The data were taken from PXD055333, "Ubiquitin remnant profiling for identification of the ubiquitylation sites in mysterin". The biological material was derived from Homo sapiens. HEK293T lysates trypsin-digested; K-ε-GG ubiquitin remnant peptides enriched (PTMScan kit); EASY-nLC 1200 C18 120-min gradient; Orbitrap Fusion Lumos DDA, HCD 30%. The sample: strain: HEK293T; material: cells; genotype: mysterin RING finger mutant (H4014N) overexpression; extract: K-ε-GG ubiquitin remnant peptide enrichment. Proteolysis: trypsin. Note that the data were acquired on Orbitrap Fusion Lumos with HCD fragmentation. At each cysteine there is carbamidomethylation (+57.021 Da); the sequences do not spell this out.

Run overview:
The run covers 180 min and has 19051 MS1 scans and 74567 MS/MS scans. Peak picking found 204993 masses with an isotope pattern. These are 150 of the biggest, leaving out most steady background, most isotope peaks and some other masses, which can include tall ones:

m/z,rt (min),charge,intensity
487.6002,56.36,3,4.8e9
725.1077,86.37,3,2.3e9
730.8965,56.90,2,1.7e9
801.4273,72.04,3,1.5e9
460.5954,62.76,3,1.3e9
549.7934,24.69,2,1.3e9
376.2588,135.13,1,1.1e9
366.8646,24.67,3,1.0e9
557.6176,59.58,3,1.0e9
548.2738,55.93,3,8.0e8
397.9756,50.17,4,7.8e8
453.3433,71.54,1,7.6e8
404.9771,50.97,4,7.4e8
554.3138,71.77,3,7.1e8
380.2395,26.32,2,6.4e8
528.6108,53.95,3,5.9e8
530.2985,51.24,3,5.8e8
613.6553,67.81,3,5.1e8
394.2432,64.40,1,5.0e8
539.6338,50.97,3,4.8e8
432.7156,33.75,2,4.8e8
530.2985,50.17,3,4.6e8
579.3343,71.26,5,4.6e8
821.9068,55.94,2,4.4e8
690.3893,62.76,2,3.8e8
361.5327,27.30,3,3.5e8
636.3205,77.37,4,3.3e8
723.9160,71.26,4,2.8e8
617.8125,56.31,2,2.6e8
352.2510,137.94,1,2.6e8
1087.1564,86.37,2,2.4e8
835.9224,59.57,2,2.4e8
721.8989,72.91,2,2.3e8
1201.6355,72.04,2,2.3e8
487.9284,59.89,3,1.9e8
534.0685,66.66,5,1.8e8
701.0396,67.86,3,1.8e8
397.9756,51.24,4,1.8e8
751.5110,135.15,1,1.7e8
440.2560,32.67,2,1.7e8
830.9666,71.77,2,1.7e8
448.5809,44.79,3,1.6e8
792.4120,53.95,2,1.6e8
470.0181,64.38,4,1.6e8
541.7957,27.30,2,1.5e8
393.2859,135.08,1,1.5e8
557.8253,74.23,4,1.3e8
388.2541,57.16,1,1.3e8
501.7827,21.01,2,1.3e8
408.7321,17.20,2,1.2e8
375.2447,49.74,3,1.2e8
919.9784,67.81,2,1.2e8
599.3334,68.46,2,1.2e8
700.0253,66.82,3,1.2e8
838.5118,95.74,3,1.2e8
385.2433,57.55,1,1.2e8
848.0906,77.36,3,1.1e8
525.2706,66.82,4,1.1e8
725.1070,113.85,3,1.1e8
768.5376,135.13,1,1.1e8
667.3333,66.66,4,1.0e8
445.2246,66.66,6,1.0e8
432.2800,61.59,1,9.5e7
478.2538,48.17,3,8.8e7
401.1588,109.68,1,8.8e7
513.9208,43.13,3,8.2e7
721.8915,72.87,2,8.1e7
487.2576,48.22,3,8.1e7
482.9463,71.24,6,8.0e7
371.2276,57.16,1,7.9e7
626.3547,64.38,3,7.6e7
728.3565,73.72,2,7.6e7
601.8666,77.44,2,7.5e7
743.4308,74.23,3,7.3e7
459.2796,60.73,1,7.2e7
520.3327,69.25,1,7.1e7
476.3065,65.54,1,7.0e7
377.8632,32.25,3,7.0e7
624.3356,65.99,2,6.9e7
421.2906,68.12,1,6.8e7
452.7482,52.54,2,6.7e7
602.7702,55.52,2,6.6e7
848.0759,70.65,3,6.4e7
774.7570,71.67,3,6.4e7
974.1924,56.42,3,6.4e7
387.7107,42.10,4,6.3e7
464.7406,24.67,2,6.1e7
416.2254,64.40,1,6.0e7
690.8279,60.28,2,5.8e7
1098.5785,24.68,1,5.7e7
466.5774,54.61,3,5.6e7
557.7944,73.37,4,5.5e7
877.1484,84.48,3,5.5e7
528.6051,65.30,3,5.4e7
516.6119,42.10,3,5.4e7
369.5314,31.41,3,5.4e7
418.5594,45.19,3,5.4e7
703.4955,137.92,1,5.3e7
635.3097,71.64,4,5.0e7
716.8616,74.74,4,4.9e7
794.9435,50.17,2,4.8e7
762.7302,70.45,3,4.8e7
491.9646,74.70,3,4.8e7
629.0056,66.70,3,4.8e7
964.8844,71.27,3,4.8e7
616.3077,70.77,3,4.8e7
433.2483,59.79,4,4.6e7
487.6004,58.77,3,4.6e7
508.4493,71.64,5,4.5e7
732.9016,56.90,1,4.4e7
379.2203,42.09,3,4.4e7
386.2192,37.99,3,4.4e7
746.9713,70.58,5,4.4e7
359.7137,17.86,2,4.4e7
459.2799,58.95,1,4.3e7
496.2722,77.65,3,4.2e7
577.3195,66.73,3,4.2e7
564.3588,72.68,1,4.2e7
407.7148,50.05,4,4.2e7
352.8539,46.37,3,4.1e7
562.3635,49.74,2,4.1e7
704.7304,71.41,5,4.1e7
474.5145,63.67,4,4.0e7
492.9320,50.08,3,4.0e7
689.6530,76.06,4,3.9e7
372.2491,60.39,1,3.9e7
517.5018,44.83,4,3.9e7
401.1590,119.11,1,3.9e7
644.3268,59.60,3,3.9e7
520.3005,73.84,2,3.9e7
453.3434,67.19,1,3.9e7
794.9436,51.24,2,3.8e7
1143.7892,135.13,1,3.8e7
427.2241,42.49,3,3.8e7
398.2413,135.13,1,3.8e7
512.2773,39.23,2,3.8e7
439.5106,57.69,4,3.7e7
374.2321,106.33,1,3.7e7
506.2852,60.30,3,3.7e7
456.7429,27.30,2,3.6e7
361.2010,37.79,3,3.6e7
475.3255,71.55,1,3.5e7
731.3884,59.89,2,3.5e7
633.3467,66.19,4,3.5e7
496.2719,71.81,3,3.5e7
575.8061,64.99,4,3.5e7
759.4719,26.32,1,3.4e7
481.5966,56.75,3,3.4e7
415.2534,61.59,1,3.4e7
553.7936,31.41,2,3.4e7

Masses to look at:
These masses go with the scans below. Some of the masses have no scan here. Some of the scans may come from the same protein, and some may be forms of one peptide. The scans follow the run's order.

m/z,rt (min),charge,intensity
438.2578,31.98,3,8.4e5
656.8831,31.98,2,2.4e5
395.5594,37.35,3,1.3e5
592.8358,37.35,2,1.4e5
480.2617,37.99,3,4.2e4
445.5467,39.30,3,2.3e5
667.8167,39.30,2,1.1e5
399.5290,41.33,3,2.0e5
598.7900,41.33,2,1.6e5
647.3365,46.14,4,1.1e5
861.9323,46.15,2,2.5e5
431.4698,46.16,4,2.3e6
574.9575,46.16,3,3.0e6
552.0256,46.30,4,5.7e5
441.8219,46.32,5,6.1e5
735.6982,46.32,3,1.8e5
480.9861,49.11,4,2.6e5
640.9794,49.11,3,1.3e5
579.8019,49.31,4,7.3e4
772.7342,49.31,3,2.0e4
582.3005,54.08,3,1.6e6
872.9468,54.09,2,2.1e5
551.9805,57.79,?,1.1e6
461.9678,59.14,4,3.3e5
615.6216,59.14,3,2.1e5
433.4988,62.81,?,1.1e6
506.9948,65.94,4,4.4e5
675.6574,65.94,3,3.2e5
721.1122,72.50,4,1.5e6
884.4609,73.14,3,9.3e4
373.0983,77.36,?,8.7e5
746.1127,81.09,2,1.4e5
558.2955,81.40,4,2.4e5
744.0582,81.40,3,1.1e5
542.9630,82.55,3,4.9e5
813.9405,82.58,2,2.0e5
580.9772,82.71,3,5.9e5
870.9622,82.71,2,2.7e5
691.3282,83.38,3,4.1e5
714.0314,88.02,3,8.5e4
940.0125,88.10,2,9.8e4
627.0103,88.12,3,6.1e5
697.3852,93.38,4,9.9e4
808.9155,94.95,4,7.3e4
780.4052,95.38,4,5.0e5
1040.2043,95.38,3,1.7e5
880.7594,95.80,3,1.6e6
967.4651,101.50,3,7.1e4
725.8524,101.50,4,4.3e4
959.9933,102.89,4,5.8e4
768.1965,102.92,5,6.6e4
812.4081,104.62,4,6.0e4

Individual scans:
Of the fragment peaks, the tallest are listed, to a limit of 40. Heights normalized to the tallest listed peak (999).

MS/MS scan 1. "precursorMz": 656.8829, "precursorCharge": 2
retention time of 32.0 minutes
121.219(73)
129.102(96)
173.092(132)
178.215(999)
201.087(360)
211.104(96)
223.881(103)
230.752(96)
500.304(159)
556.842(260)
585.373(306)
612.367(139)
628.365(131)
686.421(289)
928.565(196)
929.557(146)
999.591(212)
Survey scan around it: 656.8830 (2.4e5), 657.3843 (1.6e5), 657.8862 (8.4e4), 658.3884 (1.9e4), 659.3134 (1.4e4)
Peaks accounted for: 585.373 y(5); 686.421 y(6); 928.565 y(7); 999.591 y(8); 500.304 y(8)(2+); 556.842 y(9)(2+); 201.087 b(2); 129.102 y(1)-H2O; 612.367 y(10)-H2O(2+); 173.092 a(2)
Plausible peptides:
#1 AELAK(gg)TPVNKK (almost certain)

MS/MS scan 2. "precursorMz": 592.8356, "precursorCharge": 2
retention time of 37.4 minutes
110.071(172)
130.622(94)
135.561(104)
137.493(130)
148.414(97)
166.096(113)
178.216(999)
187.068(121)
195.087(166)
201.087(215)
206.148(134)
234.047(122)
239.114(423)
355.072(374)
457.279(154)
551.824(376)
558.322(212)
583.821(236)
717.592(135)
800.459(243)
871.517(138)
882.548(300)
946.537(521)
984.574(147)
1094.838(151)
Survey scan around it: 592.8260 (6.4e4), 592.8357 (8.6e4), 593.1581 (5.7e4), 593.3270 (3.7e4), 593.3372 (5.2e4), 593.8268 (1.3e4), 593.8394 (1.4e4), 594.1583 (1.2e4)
Compared with scan 1, the neutral mass is about 128.09 Da lighter. The peaks in common include that scan's b(2). Shifted by that mass: scan 1's y(5) to 457.279 (y(4) here), y(6) to 558.322 (y(5) here), y(7) to 800.459 (y(6) here).
Peaks accounted for: 457.279 y(4); 558.322 y(5); 800.459 y(6); 871.517 y(7); 984.574 y(8); 201.087 b(2); 583.821 p-H2O(2+)
Plausible peptides:
#1 AELAK(gg)TPVNK (almost certain)

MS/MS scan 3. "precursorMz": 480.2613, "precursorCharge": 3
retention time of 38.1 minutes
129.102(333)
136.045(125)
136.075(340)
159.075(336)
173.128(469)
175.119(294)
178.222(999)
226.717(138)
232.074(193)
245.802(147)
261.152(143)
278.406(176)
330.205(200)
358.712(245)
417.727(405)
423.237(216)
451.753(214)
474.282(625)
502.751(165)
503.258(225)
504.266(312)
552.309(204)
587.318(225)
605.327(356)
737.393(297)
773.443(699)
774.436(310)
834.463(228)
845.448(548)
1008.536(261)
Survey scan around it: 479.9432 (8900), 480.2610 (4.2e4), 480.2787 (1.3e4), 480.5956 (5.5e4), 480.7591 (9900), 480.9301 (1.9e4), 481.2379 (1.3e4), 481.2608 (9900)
Peaks accounted for: 261.152 y(1); 552.309 y(3); 737.393 y(5); 834.463 y(6); 417.727 y(6)(2+); 605.327 b(5); 587.318 b(5)-H2O; 136.075 Imm-Y
Plausible peptides:
#1 KFVETPGQKYK(gg) (more likely than not)
#2 KFVETPGQK(gg)YK (less likely)
The fragments leave the site open.

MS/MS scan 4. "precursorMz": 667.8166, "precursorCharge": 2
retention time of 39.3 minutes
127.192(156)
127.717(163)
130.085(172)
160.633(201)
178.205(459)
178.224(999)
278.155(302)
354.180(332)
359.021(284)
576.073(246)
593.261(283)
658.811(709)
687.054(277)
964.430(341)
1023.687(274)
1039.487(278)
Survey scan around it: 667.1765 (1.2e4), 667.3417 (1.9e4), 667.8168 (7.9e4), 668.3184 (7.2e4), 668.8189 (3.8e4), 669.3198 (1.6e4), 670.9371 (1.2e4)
Peaks accounted for: 278.155 y(2); 593.261 y(5); 964.430 y(8); 130.085 y(1)-NH3; 354.180 b(2)-NH3; 1039.487 b(8)-H2O; 658.811 p-H2O(2+)
Plausible peptides:
#1 QK(gg)LEEDAEMK (highly likely)

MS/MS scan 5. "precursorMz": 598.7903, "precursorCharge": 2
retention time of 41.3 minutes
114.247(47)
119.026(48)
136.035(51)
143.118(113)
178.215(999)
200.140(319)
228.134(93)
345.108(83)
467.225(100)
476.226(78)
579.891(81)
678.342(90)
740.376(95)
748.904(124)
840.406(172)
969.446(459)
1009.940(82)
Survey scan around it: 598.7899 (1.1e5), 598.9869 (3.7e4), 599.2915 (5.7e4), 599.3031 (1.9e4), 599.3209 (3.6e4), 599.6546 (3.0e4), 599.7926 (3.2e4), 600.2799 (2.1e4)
Peaks accounted for: 467.225 y(3); 840.406 y(5); 969.446 y(6); 228.134 b(2); 476.226 y(6)-H2O(2+); 200.140 a(2)
Plausible peptides:
#1 NIEK(gg)MYER (highly likely)

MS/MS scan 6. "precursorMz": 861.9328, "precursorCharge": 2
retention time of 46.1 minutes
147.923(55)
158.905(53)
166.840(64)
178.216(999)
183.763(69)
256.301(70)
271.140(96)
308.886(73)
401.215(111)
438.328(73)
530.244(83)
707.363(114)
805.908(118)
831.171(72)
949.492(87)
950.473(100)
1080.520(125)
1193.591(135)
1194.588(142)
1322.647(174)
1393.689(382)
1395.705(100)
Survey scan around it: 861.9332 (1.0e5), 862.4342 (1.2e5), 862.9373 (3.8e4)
Peaks accounted for: 707.363 y(6); 949.492 y(8); 1080.520 y(9); 1193.591 y(10); 1322.647 y(11); 1393.689 y(12); 401.215 b(3); 1194.588 y(10) iso1
Plausible peptides:
#1 SK(gg)AELMEISEDKTK (highly likely)

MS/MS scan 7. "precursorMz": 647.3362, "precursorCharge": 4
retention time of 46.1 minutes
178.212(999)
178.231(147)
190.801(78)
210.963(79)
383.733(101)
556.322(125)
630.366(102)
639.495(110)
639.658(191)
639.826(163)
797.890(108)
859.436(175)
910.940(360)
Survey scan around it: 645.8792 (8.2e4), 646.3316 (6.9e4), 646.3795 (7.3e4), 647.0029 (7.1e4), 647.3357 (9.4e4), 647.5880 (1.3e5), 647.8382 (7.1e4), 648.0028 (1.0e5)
Peaks accounted for: 630.366 y(4); 859.436 y(6); 797.890 y(12)(2+); 910.940 y(14)(2+); 556.322 b(5); 383.733 b(7)(2+)
Plausible peptides:
#1 RSPSKPLPEVTDEYKNDVK(gg)NR (highly likely)

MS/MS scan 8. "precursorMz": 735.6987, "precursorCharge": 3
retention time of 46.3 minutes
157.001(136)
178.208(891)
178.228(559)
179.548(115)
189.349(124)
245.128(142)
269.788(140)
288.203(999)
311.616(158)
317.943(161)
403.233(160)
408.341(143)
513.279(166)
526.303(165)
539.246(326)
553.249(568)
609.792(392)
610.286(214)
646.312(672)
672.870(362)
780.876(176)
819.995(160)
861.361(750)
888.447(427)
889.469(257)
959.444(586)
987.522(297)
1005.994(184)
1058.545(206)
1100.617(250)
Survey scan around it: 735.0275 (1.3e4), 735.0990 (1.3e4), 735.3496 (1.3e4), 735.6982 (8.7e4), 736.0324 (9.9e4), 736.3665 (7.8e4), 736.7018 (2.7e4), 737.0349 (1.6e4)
Peaks accounted for: 288.203 y(2); 403.233 y(3); 646.312 y(6); 888.447 y(7); 987.522 y(8); 1100.617 y(9); 672.870 y(11)(2+); 1005.994 y(16)(2+); 861.361 b(7); 553.249 b(9)(2+); 609.792 b(10)(2+); 959.444 b(16)(2+); 245.128 PF internal
Plausible peptides:
#1 GHDEREHPFLVK(gg)GGEDLR (highly likely)

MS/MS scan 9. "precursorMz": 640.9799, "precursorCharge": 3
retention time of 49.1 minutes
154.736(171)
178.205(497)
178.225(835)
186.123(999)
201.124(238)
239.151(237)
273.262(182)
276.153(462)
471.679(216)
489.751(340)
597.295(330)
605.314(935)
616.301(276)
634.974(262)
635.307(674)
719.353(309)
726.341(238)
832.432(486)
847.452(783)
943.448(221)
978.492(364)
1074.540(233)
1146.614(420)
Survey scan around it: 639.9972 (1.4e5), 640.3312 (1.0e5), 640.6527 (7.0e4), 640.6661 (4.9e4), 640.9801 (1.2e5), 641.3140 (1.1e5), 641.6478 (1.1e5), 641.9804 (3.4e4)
Peaks accounted for: 276.153 y(2); 605.314 y(5); 847.452 y(6); 978.492 y(7); 489.751 y(7)(2+); 943.448 b(8); 239.151 b(2)-H2O; 634.974 p-H2O(3+); 635.307 p-NH3(3+); 201.124 SL internal
Plausible peptides:
#1 QKLEEDAEMK(gg)SLEEK (highly likely)

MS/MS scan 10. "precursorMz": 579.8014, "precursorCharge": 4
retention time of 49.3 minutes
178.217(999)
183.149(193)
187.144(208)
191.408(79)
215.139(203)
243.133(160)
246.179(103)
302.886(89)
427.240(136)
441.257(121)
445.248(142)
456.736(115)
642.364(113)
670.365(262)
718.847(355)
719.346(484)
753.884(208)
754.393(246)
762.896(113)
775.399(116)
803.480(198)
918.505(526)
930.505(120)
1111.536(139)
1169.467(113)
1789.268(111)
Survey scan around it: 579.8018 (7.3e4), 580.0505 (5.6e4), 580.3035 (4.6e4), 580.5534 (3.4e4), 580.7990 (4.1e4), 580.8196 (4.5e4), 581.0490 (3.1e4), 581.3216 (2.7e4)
Peaks accounted for: 246.179 y(2); 1111.536 y(9); 718.847 y(12)(2+); 775.399 y(13)(2+); 670.365 b(5); 719.346 y(12)(2+) iso1
Plausible peptides:
#1 RSPSK(gg)PLPEVTDEYKNDVK (highly likely)

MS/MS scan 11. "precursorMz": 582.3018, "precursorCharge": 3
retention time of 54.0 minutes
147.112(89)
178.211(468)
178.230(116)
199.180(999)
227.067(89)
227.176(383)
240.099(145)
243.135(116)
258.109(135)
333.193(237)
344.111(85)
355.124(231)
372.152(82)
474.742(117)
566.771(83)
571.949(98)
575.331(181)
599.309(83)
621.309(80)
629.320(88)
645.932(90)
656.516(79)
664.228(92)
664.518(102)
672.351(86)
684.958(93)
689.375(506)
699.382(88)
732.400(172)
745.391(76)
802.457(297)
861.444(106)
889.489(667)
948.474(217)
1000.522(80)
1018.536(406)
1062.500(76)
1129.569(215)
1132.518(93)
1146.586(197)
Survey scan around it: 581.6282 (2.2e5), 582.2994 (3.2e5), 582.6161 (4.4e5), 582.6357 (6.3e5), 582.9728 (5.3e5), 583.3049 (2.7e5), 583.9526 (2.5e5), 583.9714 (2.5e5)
Peaks accounted for: 147.112 y(1); 333.193 y(2); 575.331 y(3); 689.375 y(4); 802.457 y(5); 889.489 y(6); 1018.536 y(7); 1146.586 y(8); 227.176 b(2); 599.309 b(5); 672.351 y(4)-NH3; 1000.522 y(7)-H2O; 1129.569 y(8)-NH3; 629.320 y(9)-NH3(2+); 199.180 a(2); 240.099 QE-H2O internal; 243.135 IE internal; 258.109 QE internal; 372.152 DQQ internal
Plausible peptides:
#1 IIEDQQESLNK(gg)WK (almost certain)

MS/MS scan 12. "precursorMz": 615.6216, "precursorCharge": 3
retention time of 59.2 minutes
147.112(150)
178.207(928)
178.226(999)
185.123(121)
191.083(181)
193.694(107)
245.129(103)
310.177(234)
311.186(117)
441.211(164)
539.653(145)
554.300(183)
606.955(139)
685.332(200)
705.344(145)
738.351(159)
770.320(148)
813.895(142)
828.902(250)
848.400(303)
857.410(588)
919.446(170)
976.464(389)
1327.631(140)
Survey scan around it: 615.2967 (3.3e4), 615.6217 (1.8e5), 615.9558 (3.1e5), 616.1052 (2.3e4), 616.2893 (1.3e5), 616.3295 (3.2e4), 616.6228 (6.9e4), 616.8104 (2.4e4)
Peaks accounted for: 147.112 y(1); 310.177 y(2); 441.211 y(3); 554.300 y(4); 685.332 y(5); 848.400 y(6); 919.446 y(7); 976.464 y(8); 1327.631 y(11); 813.895 y(13)(2+); 857.410 y(14)(2+); 770.320 b(6); 191.083 a(2)
Plausible peptides:
#1 MSGK(gg)HDVGAYMLMYK (almost certain)

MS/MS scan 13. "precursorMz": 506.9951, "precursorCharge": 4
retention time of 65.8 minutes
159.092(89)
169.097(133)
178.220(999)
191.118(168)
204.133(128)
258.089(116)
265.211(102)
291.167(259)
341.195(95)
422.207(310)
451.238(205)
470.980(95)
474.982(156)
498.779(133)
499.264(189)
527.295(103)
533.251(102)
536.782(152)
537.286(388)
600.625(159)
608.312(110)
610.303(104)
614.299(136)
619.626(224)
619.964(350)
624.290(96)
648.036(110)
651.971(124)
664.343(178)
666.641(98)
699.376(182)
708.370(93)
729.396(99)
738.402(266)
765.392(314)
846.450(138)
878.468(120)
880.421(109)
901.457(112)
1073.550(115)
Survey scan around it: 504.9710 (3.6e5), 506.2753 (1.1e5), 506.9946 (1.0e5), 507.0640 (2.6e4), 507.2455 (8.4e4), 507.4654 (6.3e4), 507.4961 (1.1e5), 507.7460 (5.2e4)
Peaks accounted for: 204.133 y(2); 291.167 y(3); 422.207 y(4); 664.343 y(5); 765.392 y(6); 878.468 y(7); 619.626 y(14)(3+); 651.971 y(15)(3+); 169.097 b(2); 159.092 Imm-W; 619.964 y(14)(3+) iso1
Plausible peptides:
#1 APPCEYKDWLTK(gg)MSGK (almost certain)

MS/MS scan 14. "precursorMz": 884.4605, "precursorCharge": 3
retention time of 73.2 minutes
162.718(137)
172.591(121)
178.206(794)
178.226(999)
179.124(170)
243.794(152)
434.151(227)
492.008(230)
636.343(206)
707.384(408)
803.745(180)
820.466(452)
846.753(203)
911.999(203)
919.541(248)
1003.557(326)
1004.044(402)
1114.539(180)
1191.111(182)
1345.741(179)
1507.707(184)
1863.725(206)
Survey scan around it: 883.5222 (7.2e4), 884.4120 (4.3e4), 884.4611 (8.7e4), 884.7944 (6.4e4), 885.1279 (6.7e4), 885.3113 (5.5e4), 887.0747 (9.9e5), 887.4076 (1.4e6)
Peaks accounted for: 636.343 y(5); 707.384 y(6); 820.466 y(7); 919.541 y(8)
Plausible peptides:
#1 RILELSGSSSEDSEK(gg)VIAGLYQR (about even)

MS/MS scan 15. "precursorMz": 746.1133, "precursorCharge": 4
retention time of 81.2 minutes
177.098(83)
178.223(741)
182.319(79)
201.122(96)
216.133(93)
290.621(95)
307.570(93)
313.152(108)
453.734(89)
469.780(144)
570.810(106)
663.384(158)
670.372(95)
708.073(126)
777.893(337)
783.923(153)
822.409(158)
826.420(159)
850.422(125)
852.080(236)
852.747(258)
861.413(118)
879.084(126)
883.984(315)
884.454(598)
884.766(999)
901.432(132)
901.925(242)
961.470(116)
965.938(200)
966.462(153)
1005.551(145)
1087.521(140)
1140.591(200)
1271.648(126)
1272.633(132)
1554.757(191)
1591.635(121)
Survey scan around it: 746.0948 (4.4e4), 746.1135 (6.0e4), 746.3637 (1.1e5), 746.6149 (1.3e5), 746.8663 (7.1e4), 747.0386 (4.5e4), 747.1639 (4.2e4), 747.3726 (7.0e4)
Peaks accounted for: 663.384 y(5); 469.780 y(7)(2+); 1140.591 y(9); 570.810 y(9)(2+); 1271.648 y(10); 1554.757 y(12); 777.893 y(12)(2+); 901.432 y(14)(2+); 965.938 y(15)(2+); 852.080 y(20)(3+); 313.152 b(3)-H2O
Plausible peptides:
#1 DSKPPGNLK(gg)ECSPWMSDFKVEFLR (more likely than not)
#2 DSK(gg)PPGNLKECSPWMSDFKVEFLR (less likely)
The fragments leave the site open.

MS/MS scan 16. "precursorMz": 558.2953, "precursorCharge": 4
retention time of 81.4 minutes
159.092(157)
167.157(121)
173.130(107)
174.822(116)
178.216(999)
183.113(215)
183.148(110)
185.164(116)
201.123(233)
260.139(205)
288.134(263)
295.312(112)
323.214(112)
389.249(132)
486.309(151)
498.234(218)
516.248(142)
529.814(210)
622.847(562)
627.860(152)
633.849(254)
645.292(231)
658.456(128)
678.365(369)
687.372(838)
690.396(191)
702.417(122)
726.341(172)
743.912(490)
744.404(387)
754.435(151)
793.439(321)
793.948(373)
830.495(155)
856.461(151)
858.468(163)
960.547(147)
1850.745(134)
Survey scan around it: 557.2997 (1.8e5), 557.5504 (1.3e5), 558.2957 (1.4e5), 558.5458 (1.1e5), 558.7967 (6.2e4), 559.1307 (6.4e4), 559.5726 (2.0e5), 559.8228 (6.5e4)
Peaks accounted for: 389.249 y(2); 702.417 y(5); 830.495 y(6); 529.814 y(8)(2+); 622.847 y(10)(2+); 687.372 y(11)(2+); 743.912 y(12)(2+); 793.439 y(13)(2+); 516.248 b(4); 645.292 b(5); 678.365 y(11)-H2O(2+); 498.234 b(4)-H2O; 726.341 b(6)-H2O; 201.123 a(2); 260.139 TW-CO internal; 288.134 TW internal; 159.092 Imm-W
Plausible peptides:
#1 EVTWEVLEGEVEKEALK(gg)K (highly likely)

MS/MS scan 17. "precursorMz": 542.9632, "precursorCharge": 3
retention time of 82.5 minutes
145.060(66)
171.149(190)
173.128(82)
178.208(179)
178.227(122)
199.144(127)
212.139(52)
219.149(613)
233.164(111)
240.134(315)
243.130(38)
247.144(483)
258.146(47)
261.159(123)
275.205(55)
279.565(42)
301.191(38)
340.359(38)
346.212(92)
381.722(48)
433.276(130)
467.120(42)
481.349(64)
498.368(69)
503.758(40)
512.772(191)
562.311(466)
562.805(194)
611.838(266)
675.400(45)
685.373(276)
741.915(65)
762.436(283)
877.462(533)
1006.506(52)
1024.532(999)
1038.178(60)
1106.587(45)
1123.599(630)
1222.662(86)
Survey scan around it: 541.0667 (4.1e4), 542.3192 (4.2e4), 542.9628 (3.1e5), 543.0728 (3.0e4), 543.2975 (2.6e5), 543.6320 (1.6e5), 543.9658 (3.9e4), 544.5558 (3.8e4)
Peaks accounted for: 275.205 y(2); 433.276 y(4); 675.400 y(6); 762.436 y(7); 381.722 y(7)(2+); 877.462 y(8); 1024.532 y(9); 512.772 y(9)(2+); 1123.599 y(10); 1222.662 y(11); 611.838 y(11)(2+); 685.373 y(12)(2+); 741.915 y(13)(2+); 145.060 b(2); 258.146 b(3); 503.758 y(9)-H2O(2+); 1106.587 y(10)-NH3; 240.134 b(3)-H2O; 171.149 VV-CO internal; 199.144 VV internal; 219.149 FV-CO internal; 233.164 IF-CO internal; 247.144 FV internal; 261.159 IF internal; 346.212 FVV internal
Plausible peptides:
#1 GSIFVVFDSIESAKK (almost certain)

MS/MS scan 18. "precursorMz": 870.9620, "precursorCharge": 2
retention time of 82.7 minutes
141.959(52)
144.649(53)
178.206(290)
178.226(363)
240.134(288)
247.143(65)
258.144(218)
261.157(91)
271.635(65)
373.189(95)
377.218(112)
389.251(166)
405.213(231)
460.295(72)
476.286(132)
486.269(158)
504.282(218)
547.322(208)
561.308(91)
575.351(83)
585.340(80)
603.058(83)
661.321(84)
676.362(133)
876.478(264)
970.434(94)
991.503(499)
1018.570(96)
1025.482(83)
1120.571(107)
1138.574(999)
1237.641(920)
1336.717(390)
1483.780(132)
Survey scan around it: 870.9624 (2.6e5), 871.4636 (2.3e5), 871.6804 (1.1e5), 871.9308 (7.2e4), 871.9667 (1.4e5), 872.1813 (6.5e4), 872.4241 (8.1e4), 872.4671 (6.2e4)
Relative to scan 17, this peptide measures about 114.04 Da heavier. Recurring here: that scan's b(3). Moved by the same mass: scan 17's y(2) to 389.251, y(4) to 547.322, y(7) to 876.478, y(8) to 991.503, y(9) to 1138.574.
Peaks accounted for: 389.251 y(2); 547.322 y(4); 676.362 y(5); 876.478 y(7); 991.503 y(8); 1138.574 y(9); 1237.641 y(10); 1336.717 y(11); 1483.780 y(12); 258.144 b(3); 405.213 b(4); 504.282 b(5); 1120.571 y(9)-H2O; 240.134 b(3)-H2O; 486.269 b(5)-H2O; 585.340 b(6)-H2O; 377.218 a(4); 476.286 a(5); 247.143 FV internal
Plausible peptides:
#1 GSIFVVFDSIESAK(gg)K (highly likely)

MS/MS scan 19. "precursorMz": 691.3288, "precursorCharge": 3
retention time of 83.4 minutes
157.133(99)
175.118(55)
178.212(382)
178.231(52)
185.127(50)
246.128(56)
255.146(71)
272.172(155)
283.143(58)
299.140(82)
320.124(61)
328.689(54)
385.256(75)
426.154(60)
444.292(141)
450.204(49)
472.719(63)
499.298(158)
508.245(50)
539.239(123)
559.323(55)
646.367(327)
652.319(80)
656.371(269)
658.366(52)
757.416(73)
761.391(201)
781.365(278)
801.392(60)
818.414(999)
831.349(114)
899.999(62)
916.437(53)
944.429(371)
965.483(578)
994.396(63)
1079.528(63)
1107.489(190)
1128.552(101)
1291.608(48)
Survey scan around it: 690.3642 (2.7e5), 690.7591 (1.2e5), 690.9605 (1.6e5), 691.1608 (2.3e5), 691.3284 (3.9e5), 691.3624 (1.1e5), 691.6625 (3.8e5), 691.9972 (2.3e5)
Peaks accounted for: 175.118 y(1); 272.172 y(2); 385.256 y(3); 499.298 y(4); 646.367 y(5); 761.391 y(6); 818.414 y(7); 965.483 y(8); 1128.552 y(9); 1291.608 y(10); 539.239 b(4); 652.319 b(5); 781.365 b(6); 944.429 b(7); 472.719 b(7)(2+); 1107.489 b(8); 255.146 y(2)-NH3; 801.392 y(7)-NH3; 246.128 a(2); 916.437 a(7); 320.124 FGD internal; 426.154 CHQ internal
Plausible peptides:
#1 ICHQIEYYFGDFNLPR (almost certain)

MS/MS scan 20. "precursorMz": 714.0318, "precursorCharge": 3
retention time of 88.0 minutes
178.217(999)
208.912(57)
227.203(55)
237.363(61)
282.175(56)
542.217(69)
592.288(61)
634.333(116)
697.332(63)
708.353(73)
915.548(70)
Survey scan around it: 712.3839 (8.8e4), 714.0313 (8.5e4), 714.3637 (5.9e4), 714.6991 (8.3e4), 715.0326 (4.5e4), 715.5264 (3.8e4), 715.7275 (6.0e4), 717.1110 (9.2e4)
Peaks accounted for: 634.333 y(4); 708.353 p-NH3(3+)
Plausible peptides:
#1 LSDFNDITNM(ox)LLLK(gg)MNK (about even)
#2 LSDFNDITNM(ox)LLLKMNK(gg) (less likely)
#3 LSDFNDITNMLLLK(gg)M(ox)NK (less likely)
The fragments leave the site open.

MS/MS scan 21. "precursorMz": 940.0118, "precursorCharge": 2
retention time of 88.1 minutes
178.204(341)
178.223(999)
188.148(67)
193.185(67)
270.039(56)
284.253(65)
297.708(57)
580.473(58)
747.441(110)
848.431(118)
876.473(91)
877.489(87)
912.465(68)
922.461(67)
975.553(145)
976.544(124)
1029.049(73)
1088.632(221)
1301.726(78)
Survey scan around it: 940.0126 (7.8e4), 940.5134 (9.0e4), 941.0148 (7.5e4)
Peaks accounted for: 747.441 y(6); 876.473 y(7); 975.553 y(8); 1088.632 y(9); 1301.726 y(11)
Plausible peptides:
#1 LTTDFNVIVEALSK(gg)SK (highly likely)
#2 LTTDFNVIVEALSKSK(gg) (less likely)
The fragments leave the site open.

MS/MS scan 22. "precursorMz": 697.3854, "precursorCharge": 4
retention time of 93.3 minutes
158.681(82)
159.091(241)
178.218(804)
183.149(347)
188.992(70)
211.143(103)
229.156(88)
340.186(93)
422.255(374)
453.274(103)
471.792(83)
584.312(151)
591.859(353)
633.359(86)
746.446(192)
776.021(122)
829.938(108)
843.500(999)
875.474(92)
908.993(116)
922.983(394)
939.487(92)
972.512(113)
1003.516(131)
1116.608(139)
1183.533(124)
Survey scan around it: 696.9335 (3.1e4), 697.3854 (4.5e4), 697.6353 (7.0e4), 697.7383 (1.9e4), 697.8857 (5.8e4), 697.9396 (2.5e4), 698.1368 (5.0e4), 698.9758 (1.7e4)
Peaks accounted for: 633.359 y(5); 746.446 y(6); 843.500 y(7); 422.255 y(7)(2+); 471.792 y(8)(2+); 875.474 b(6); 1003.516 b(7); 1116.608 b(8); 453.274 b(10)(3+); 829.938 b(13)(2+); 922.983 b(14)(2+); 972.512 b(15)(2+); 183.149 PL-CO internal; 211.143 PL internal; 340.186 PLE internal; 584.312 PLEIM internal; 159.091 Imm-W
Plausible peptides:
#1 DK(gg)FLKEQIKLDEGWVPLEIMIK (about even)
#2 DKFLK(gg)EQIKLDEGWVPLEIMIK (about even)
The fragments leave the site open.

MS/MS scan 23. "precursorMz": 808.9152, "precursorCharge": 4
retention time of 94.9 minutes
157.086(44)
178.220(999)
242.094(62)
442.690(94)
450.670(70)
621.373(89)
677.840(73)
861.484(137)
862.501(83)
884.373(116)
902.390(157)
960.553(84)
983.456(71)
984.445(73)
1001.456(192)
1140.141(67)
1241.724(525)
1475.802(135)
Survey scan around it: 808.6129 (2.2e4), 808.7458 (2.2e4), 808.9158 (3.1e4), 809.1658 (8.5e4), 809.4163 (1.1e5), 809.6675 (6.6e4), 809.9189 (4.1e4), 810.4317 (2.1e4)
Peaks accounted for: 861.484 y(6); 960.553 y(7); 1241.724 y(10); 621.373 y(10)(2+); 1475.802 y(12); 902.390 b(7); 1001.456 b(8); 884.373 b(7)-H2O; 442.690 b(7)-H2O(2+); 983.456 b(8)-H2O; 984.445 b(8)-NH3
Plausible peptides:
#1 K(gg)EEENASVIDSAELQAYPALVVEK(gg)MLK (less likely)

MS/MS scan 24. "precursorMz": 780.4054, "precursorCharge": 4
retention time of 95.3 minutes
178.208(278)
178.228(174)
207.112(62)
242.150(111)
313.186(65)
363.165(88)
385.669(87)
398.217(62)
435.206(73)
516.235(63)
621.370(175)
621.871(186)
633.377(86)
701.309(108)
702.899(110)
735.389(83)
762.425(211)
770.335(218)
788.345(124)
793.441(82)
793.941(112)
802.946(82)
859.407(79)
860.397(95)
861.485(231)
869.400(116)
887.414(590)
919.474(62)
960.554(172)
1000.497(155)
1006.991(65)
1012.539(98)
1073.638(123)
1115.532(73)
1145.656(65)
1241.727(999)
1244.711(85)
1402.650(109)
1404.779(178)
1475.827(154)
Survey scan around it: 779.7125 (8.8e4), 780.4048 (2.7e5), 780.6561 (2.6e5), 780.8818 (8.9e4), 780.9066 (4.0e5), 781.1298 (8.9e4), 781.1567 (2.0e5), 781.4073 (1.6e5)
Peaks accounted for: 633.377 y(4); 762.425 y(5); 861.485 y(6); 960.554 y(7); 1073.638 y(8); 1241.727 y(10); 621.370 y(10)(2+); 1404.779 y(11); 702.899 y(11)(2+); 1475.827 y(12); 516.235 b(4); 701.309 b(6); 788.345 b(7); 887.414 b(8); 1000.497 b(9); 1115.532 b(10); 1402.650 b(13); 793.441 y(13)-H2O(2+); 793.941 y(13)-NH3(2+); 770.335 b(7)-H2O; 385.669 b(7)-H2O(2+); 869.400 b(8)-H2O; 435.206 b(8)-H2O(2+); 242.150 LQ internal; 313.186 LQA internal; 363.165 QAY internal; 621.871 y(10)(2+) iso1
Plausible peptides:
#1 KEEENASVIDSAELQAYPALVVEK(gg)MLK (almost certain)

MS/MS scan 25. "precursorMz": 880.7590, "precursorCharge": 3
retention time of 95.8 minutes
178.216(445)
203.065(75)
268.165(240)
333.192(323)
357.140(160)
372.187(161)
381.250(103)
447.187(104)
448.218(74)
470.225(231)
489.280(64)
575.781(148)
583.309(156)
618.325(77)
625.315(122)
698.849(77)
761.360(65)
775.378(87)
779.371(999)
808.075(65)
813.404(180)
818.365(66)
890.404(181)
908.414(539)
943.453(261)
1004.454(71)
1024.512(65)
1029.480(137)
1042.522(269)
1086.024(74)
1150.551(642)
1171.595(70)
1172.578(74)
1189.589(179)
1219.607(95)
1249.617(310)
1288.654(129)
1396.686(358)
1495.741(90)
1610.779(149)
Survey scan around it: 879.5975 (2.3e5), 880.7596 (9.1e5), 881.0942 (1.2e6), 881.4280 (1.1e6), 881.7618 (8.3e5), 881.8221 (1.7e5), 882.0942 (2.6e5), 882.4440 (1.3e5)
Peaks accounted for: 333.192 y(2); 448.218 y(3); 779.371 y(6); 908.414 y(7); 1150.551 y(8); 575.781 y(8)(2+); 1249.617 y(9); 625.315 y(9)(2+); 1396.686 y(10); 698.849 y(10)(2+); 1495.741 y(11); 1610.779 y(12); 1029.480 y(16)(2+); 1086.024 y(17)(2+); 1219.607 y(20)(2+); 813.404 y(20)(3+); 203.065 b(2); 357.140 b(4); 470.225 b(5); 583.309 b(6); 761.360 y(6)-H2O; 890.404 y(7)-H2O; 268.165 PGL internal; 372.187 K(gg)E internal; 381.250 PGLL internal; 447.187 TMDV internal; 489.280 FVK(gg) internal; 618.325 FVK(gg)E internal
Plausible peptides:
#1 SDPGLLTNTMDVFVK(gg)EPSFDWK (almost certain)

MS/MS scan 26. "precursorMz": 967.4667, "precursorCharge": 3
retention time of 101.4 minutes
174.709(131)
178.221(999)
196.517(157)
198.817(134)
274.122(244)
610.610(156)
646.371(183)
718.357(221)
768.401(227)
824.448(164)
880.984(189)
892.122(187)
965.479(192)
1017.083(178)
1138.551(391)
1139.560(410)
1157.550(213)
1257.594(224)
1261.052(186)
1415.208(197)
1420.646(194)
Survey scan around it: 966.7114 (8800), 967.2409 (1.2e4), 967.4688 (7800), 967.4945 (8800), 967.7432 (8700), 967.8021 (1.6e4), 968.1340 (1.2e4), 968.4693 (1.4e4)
Peaks accounted for: 646.371 y(5); 965.479 y(8); 1420.646 y(11); 1157.550 y(17)(2+); 1257.594 y(19)(2+); 274.122 b(3)
Plausible peptides:
#1 MAALEAK(gg)ICHQIEYYFGDFNLPR (highly likely)

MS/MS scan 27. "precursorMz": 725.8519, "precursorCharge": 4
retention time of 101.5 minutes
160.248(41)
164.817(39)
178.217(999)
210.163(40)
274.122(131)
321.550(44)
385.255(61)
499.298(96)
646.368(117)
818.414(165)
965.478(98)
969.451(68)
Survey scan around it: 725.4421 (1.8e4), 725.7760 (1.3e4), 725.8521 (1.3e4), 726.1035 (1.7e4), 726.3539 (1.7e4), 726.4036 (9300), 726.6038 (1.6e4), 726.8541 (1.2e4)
The same neutral mass as scan 26, at another charge and at about the same time. Shared peaks include that scan's b(3), y(5) and y(8).
Peaks accounted for: 385.255 y(3); 499.298 y(4); 646.368 y(5); 818.414 y(7); 965.478 y(8); 274.122 b(3)
Plausible peptides:
#1 MAALEAK(gg)ICHQIEYYFGDFNLPR (highly likely)

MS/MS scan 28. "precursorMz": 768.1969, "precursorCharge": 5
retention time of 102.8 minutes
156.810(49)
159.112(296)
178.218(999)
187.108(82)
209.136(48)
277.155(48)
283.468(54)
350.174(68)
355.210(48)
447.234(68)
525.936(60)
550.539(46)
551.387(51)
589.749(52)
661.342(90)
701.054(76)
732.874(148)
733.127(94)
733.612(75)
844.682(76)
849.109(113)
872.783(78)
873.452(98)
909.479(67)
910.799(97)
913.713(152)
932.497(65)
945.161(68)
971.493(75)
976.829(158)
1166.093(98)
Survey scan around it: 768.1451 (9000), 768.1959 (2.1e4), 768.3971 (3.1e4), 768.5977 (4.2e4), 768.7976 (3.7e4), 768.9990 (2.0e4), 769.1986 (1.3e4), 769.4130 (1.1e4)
Peaks accounted for: 661.342 y(5); 910.799 y(23)(3+); 976.829 y(25)(3+); 187.108 b(2); 350.174 b(3); 909.479 b(7); 159.112 a(2); 447.234 K(gg)GF internal
Plausible peptides:
#1 SVYIK(gg)GFPTDATLDDIKEWLEDKGQVLNIQMR (about even)
#2 SVYIKGFPTDATLDDIK(gg)EWLEDKGQVLNIQMR (less likely)
#3 SVYIKGFPTDATLDDIKEWLEDK(gg)GQVLNIQMR (less likely)
The fragments leave the site open.

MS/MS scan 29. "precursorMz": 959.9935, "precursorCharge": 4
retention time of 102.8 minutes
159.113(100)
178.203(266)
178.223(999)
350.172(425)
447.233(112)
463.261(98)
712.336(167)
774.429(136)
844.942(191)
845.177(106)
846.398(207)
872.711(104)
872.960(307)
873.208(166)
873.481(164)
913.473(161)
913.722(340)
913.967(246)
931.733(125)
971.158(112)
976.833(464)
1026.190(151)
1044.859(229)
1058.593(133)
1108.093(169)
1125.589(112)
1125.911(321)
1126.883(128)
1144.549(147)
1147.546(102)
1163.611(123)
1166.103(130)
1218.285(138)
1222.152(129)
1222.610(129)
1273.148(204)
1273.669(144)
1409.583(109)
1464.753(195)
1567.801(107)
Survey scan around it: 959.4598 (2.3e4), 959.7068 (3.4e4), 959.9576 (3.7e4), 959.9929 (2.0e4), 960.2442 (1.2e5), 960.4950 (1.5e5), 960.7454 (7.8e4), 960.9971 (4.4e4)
Peaks accounted for: 774.429 y(6); 873.481 y(7); 1058.593 y(9); 1108.093 y(18)(2+); 1222.152 y(20)(2+); 1464.753 y(25)(2+); 976.833 y(25)(3+); 1044.859 y(27)(3+); 1125.589 y(28)(3+); 872.711 y(29)(4+); 913.473 y(30)(4+); 350.172 b(3); 463.261 b(4); 1222.610 b(10); 159.113 a(2); 872.960 y(29)(4+) iso1; 873.208 y(29)(4+) iso2; 913.722 y(30)(4+) iso1; 913.967 y(30)(4+) iso2
Plausible peptides:
#1 SVYIK(gg)GFPTDATLDDIKEWLEDKGQVLNIQMR (highly likely)

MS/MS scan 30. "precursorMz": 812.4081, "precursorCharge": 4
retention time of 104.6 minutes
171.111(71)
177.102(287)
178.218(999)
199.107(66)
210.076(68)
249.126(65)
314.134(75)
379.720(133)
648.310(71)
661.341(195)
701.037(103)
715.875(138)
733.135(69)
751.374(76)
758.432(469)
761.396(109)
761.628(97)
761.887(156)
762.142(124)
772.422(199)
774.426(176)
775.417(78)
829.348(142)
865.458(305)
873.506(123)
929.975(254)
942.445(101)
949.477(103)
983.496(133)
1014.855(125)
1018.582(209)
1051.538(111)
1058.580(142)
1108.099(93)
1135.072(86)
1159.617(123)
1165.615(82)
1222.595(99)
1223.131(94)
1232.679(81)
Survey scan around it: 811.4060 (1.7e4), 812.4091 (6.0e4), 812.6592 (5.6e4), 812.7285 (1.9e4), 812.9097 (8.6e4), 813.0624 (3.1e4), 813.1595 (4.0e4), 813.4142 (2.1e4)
Peaks accounted for: 661.341 y(5); 774.426 y(6); 873.506 y(7); 1058.580 y(9); 715.875 y(12)(2+); 772.422 y(13)(2+); 865.458 y(14)(2+); 929.975 y(15)(2+); 701.037 y(16)(3+); 1222.595 y(19)(2+); 1014.855 y(25)(3+); 177.102 a(2); 314.134 PTD internal
Plausible peptides:
#1 GFPTDATLDDIK(gg)EWLEDKGQVLNIQMR (highly likely)

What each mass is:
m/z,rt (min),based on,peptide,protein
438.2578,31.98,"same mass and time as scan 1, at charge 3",AELAK(gg)TPVNKK,PRKDC
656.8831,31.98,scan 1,AELAK(gg)TPVNKK,PRKDC
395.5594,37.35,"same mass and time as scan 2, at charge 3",AELAK(gg)TPVNK,PRKDC
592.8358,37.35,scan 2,AELAK(gg)TPVNK,PRKDC
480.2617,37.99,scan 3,KFVETPGQKYK(gg) (site uncertain),SSB
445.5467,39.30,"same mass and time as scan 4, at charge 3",QK(gg)LEEDAEMK,SSB
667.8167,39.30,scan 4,QK(gg)LEEDAEMK,SSB
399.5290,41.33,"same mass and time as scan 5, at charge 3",NIEK(gg)MYER,PRKDC
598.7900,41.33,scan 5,NIEK(gg)MYER,PRKDC
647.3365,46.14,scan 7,RSPSKPLPEVTDEYKNDVK(gg)NR,SSB
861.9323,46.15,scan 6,SK(gg)AELMEISEDKTK,SSB
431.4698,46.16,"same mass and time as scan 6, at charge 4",SK(gg)AELMEISEDKTK,SSB
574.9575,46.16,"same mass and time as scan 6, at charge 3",SK(gg)AELMEISEDKTK,SSB
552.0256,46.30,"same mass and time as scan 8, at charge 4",GHDEREHPFLVK(gg)GGEDLR,PRKDC
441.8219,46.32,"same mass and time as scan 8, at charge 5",GHDEREHPFLVK(gg)GGEDLR,PRKDC
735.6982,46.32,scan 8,GHDEREHPFLVK(gg)GGEDLR,PRKDC
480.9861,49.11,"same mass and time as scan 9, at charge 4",QKLEEDAEMK(gg)SLEEK,SSB
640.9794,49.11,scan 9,QKLEEDAEMK(gg)SLEEK,SSB
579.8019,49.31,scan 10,RSPSK(gg)PLPEVTDEYKNDVK,SSB
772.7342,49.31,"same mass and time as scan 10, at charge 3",RSPSK(gg)PLPEVTDEYKNDVK,SSB
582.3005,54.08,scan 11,IIEDQQESLNK(gg)WK,SSB
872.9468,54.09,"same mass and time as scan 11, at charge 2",IIEDQQESLNK(gg)WK,SSB
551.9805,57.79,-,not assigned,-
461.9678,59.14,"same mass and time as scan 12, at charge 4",MSGK(gg)HDVGAYMLMYK,PRKDC
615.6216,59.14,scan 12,MSGK(gg)HDVGAYMLMYK,PRKDC
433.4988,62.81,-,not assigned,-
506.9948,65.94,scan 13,APPCEYKDWLTK(gg)MSGK,PRKDC
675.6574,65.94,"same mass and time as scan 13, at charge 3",APPCEYKDWLTK(gg)MSGK,PRKDC
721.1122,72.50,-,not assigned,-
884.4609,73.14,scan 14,RILELSGSSSEDSEK(gg)VIAGLYQR (uncertain),"PRKDC, if the peptide is right"
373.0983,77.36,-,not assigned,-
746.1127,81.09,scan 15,DSKPPGNLK(gg)ECSPWMSDFKVEFLR (site uncertain),PRKDC
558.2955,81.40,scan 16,EVTWEVLEGEVEKEALK(gg)K,SSB
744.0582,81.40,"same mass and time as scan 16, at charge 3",EVTWEVLEGEVEKEALK(gg)K,SSB
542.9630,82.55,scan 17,GSIFVVFDSIESAKK,SSB
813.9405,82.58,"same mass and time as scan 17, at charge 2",GSIFVVFDSIESAKK,SSB
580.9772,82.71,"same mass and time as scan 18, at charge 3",GSIFVVFDSIESAK(gg)K,SSB
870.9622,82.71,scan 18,GSIFVVFDSIESAK(gg)K,SSB
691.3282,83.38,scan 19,ICHQIEYYFGDFNLPR,SSB
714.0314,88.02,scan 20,LSDFNDITNM(ox)LLLK(gg)MNK (only a guess),"PRKDC, if the peptide is right"
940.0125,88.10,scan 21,LTTDFNVIVEALSK(gg)SK (site uncertain),SSB
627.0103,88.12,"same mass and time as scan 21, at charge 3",LTTDFNVIVEALSK(gg)SK (site uncertain),SSB
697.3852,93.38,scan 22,DK(gg)FLKEQIKLDEGWVPLEIMIK (site uncertain),SSB
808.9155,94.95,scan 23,K(gg)EEENASVIDSAELQAYPALVVEK(gg)MLK (only a guess),"PRKDC, if the peptide is right"
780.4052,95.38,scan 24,KEEENASVIDSAELQAYPALVVEK(gg)MLK,PRKDC
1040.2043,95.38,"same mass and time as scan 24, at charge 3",KEEENASVIDSAELQAYPALVVEK(gg)MLK,PRKDC
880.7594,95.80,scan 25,SDPGLLTNTMDVFVK(gg)EPSFDWK,PRKDC
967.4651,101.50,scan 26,MAALEAK(gg)ICHQIEYYFGDFNLPR,SSB
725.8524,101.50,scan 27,MAALEAK(gg)ICHQIEYYFGDFNLPR,SSB
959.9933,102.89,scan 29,SVYIK(gg)GFPTDATLDDIKEWLEDKGQVLNIQMR,SSB
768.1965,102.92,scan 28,SVYIK(gg)GFPTDATLDDIKEWLEDKGQVLNIQMR (only a guess),"SSB, if the peptide is right"
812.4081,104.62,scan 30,GFPTDATLDDIK(gg)EWLEDKGQVLNIQMR,SSB

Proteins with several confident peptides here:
- Scans 1, 2, 5, 8, 12, 13, 15, 24 and 25: 9 peptides of DNA-dependent protein kinase catalytic subunit (PRKDC, P78527). These scans cover residues 3426-3452, 3594-3612, 3673-3696, 3742-3759, 3834-3860 and 3993-4014 of its 4128 residues. Scans 14, 20 and 23 may belong here too.
- Scans 3, 4, 6, 7, 9, 10, 11, 16, 17, 18, 19, 21, 22, 26, 27, 29 and 30: 15 peptides of Lupus La protein (SSB, P05455). These scans cover residues 10-54, 61-88, 91-143, 152-176, 215-229 and 300-330 of its 408 residues. Scan 28 may belong here too.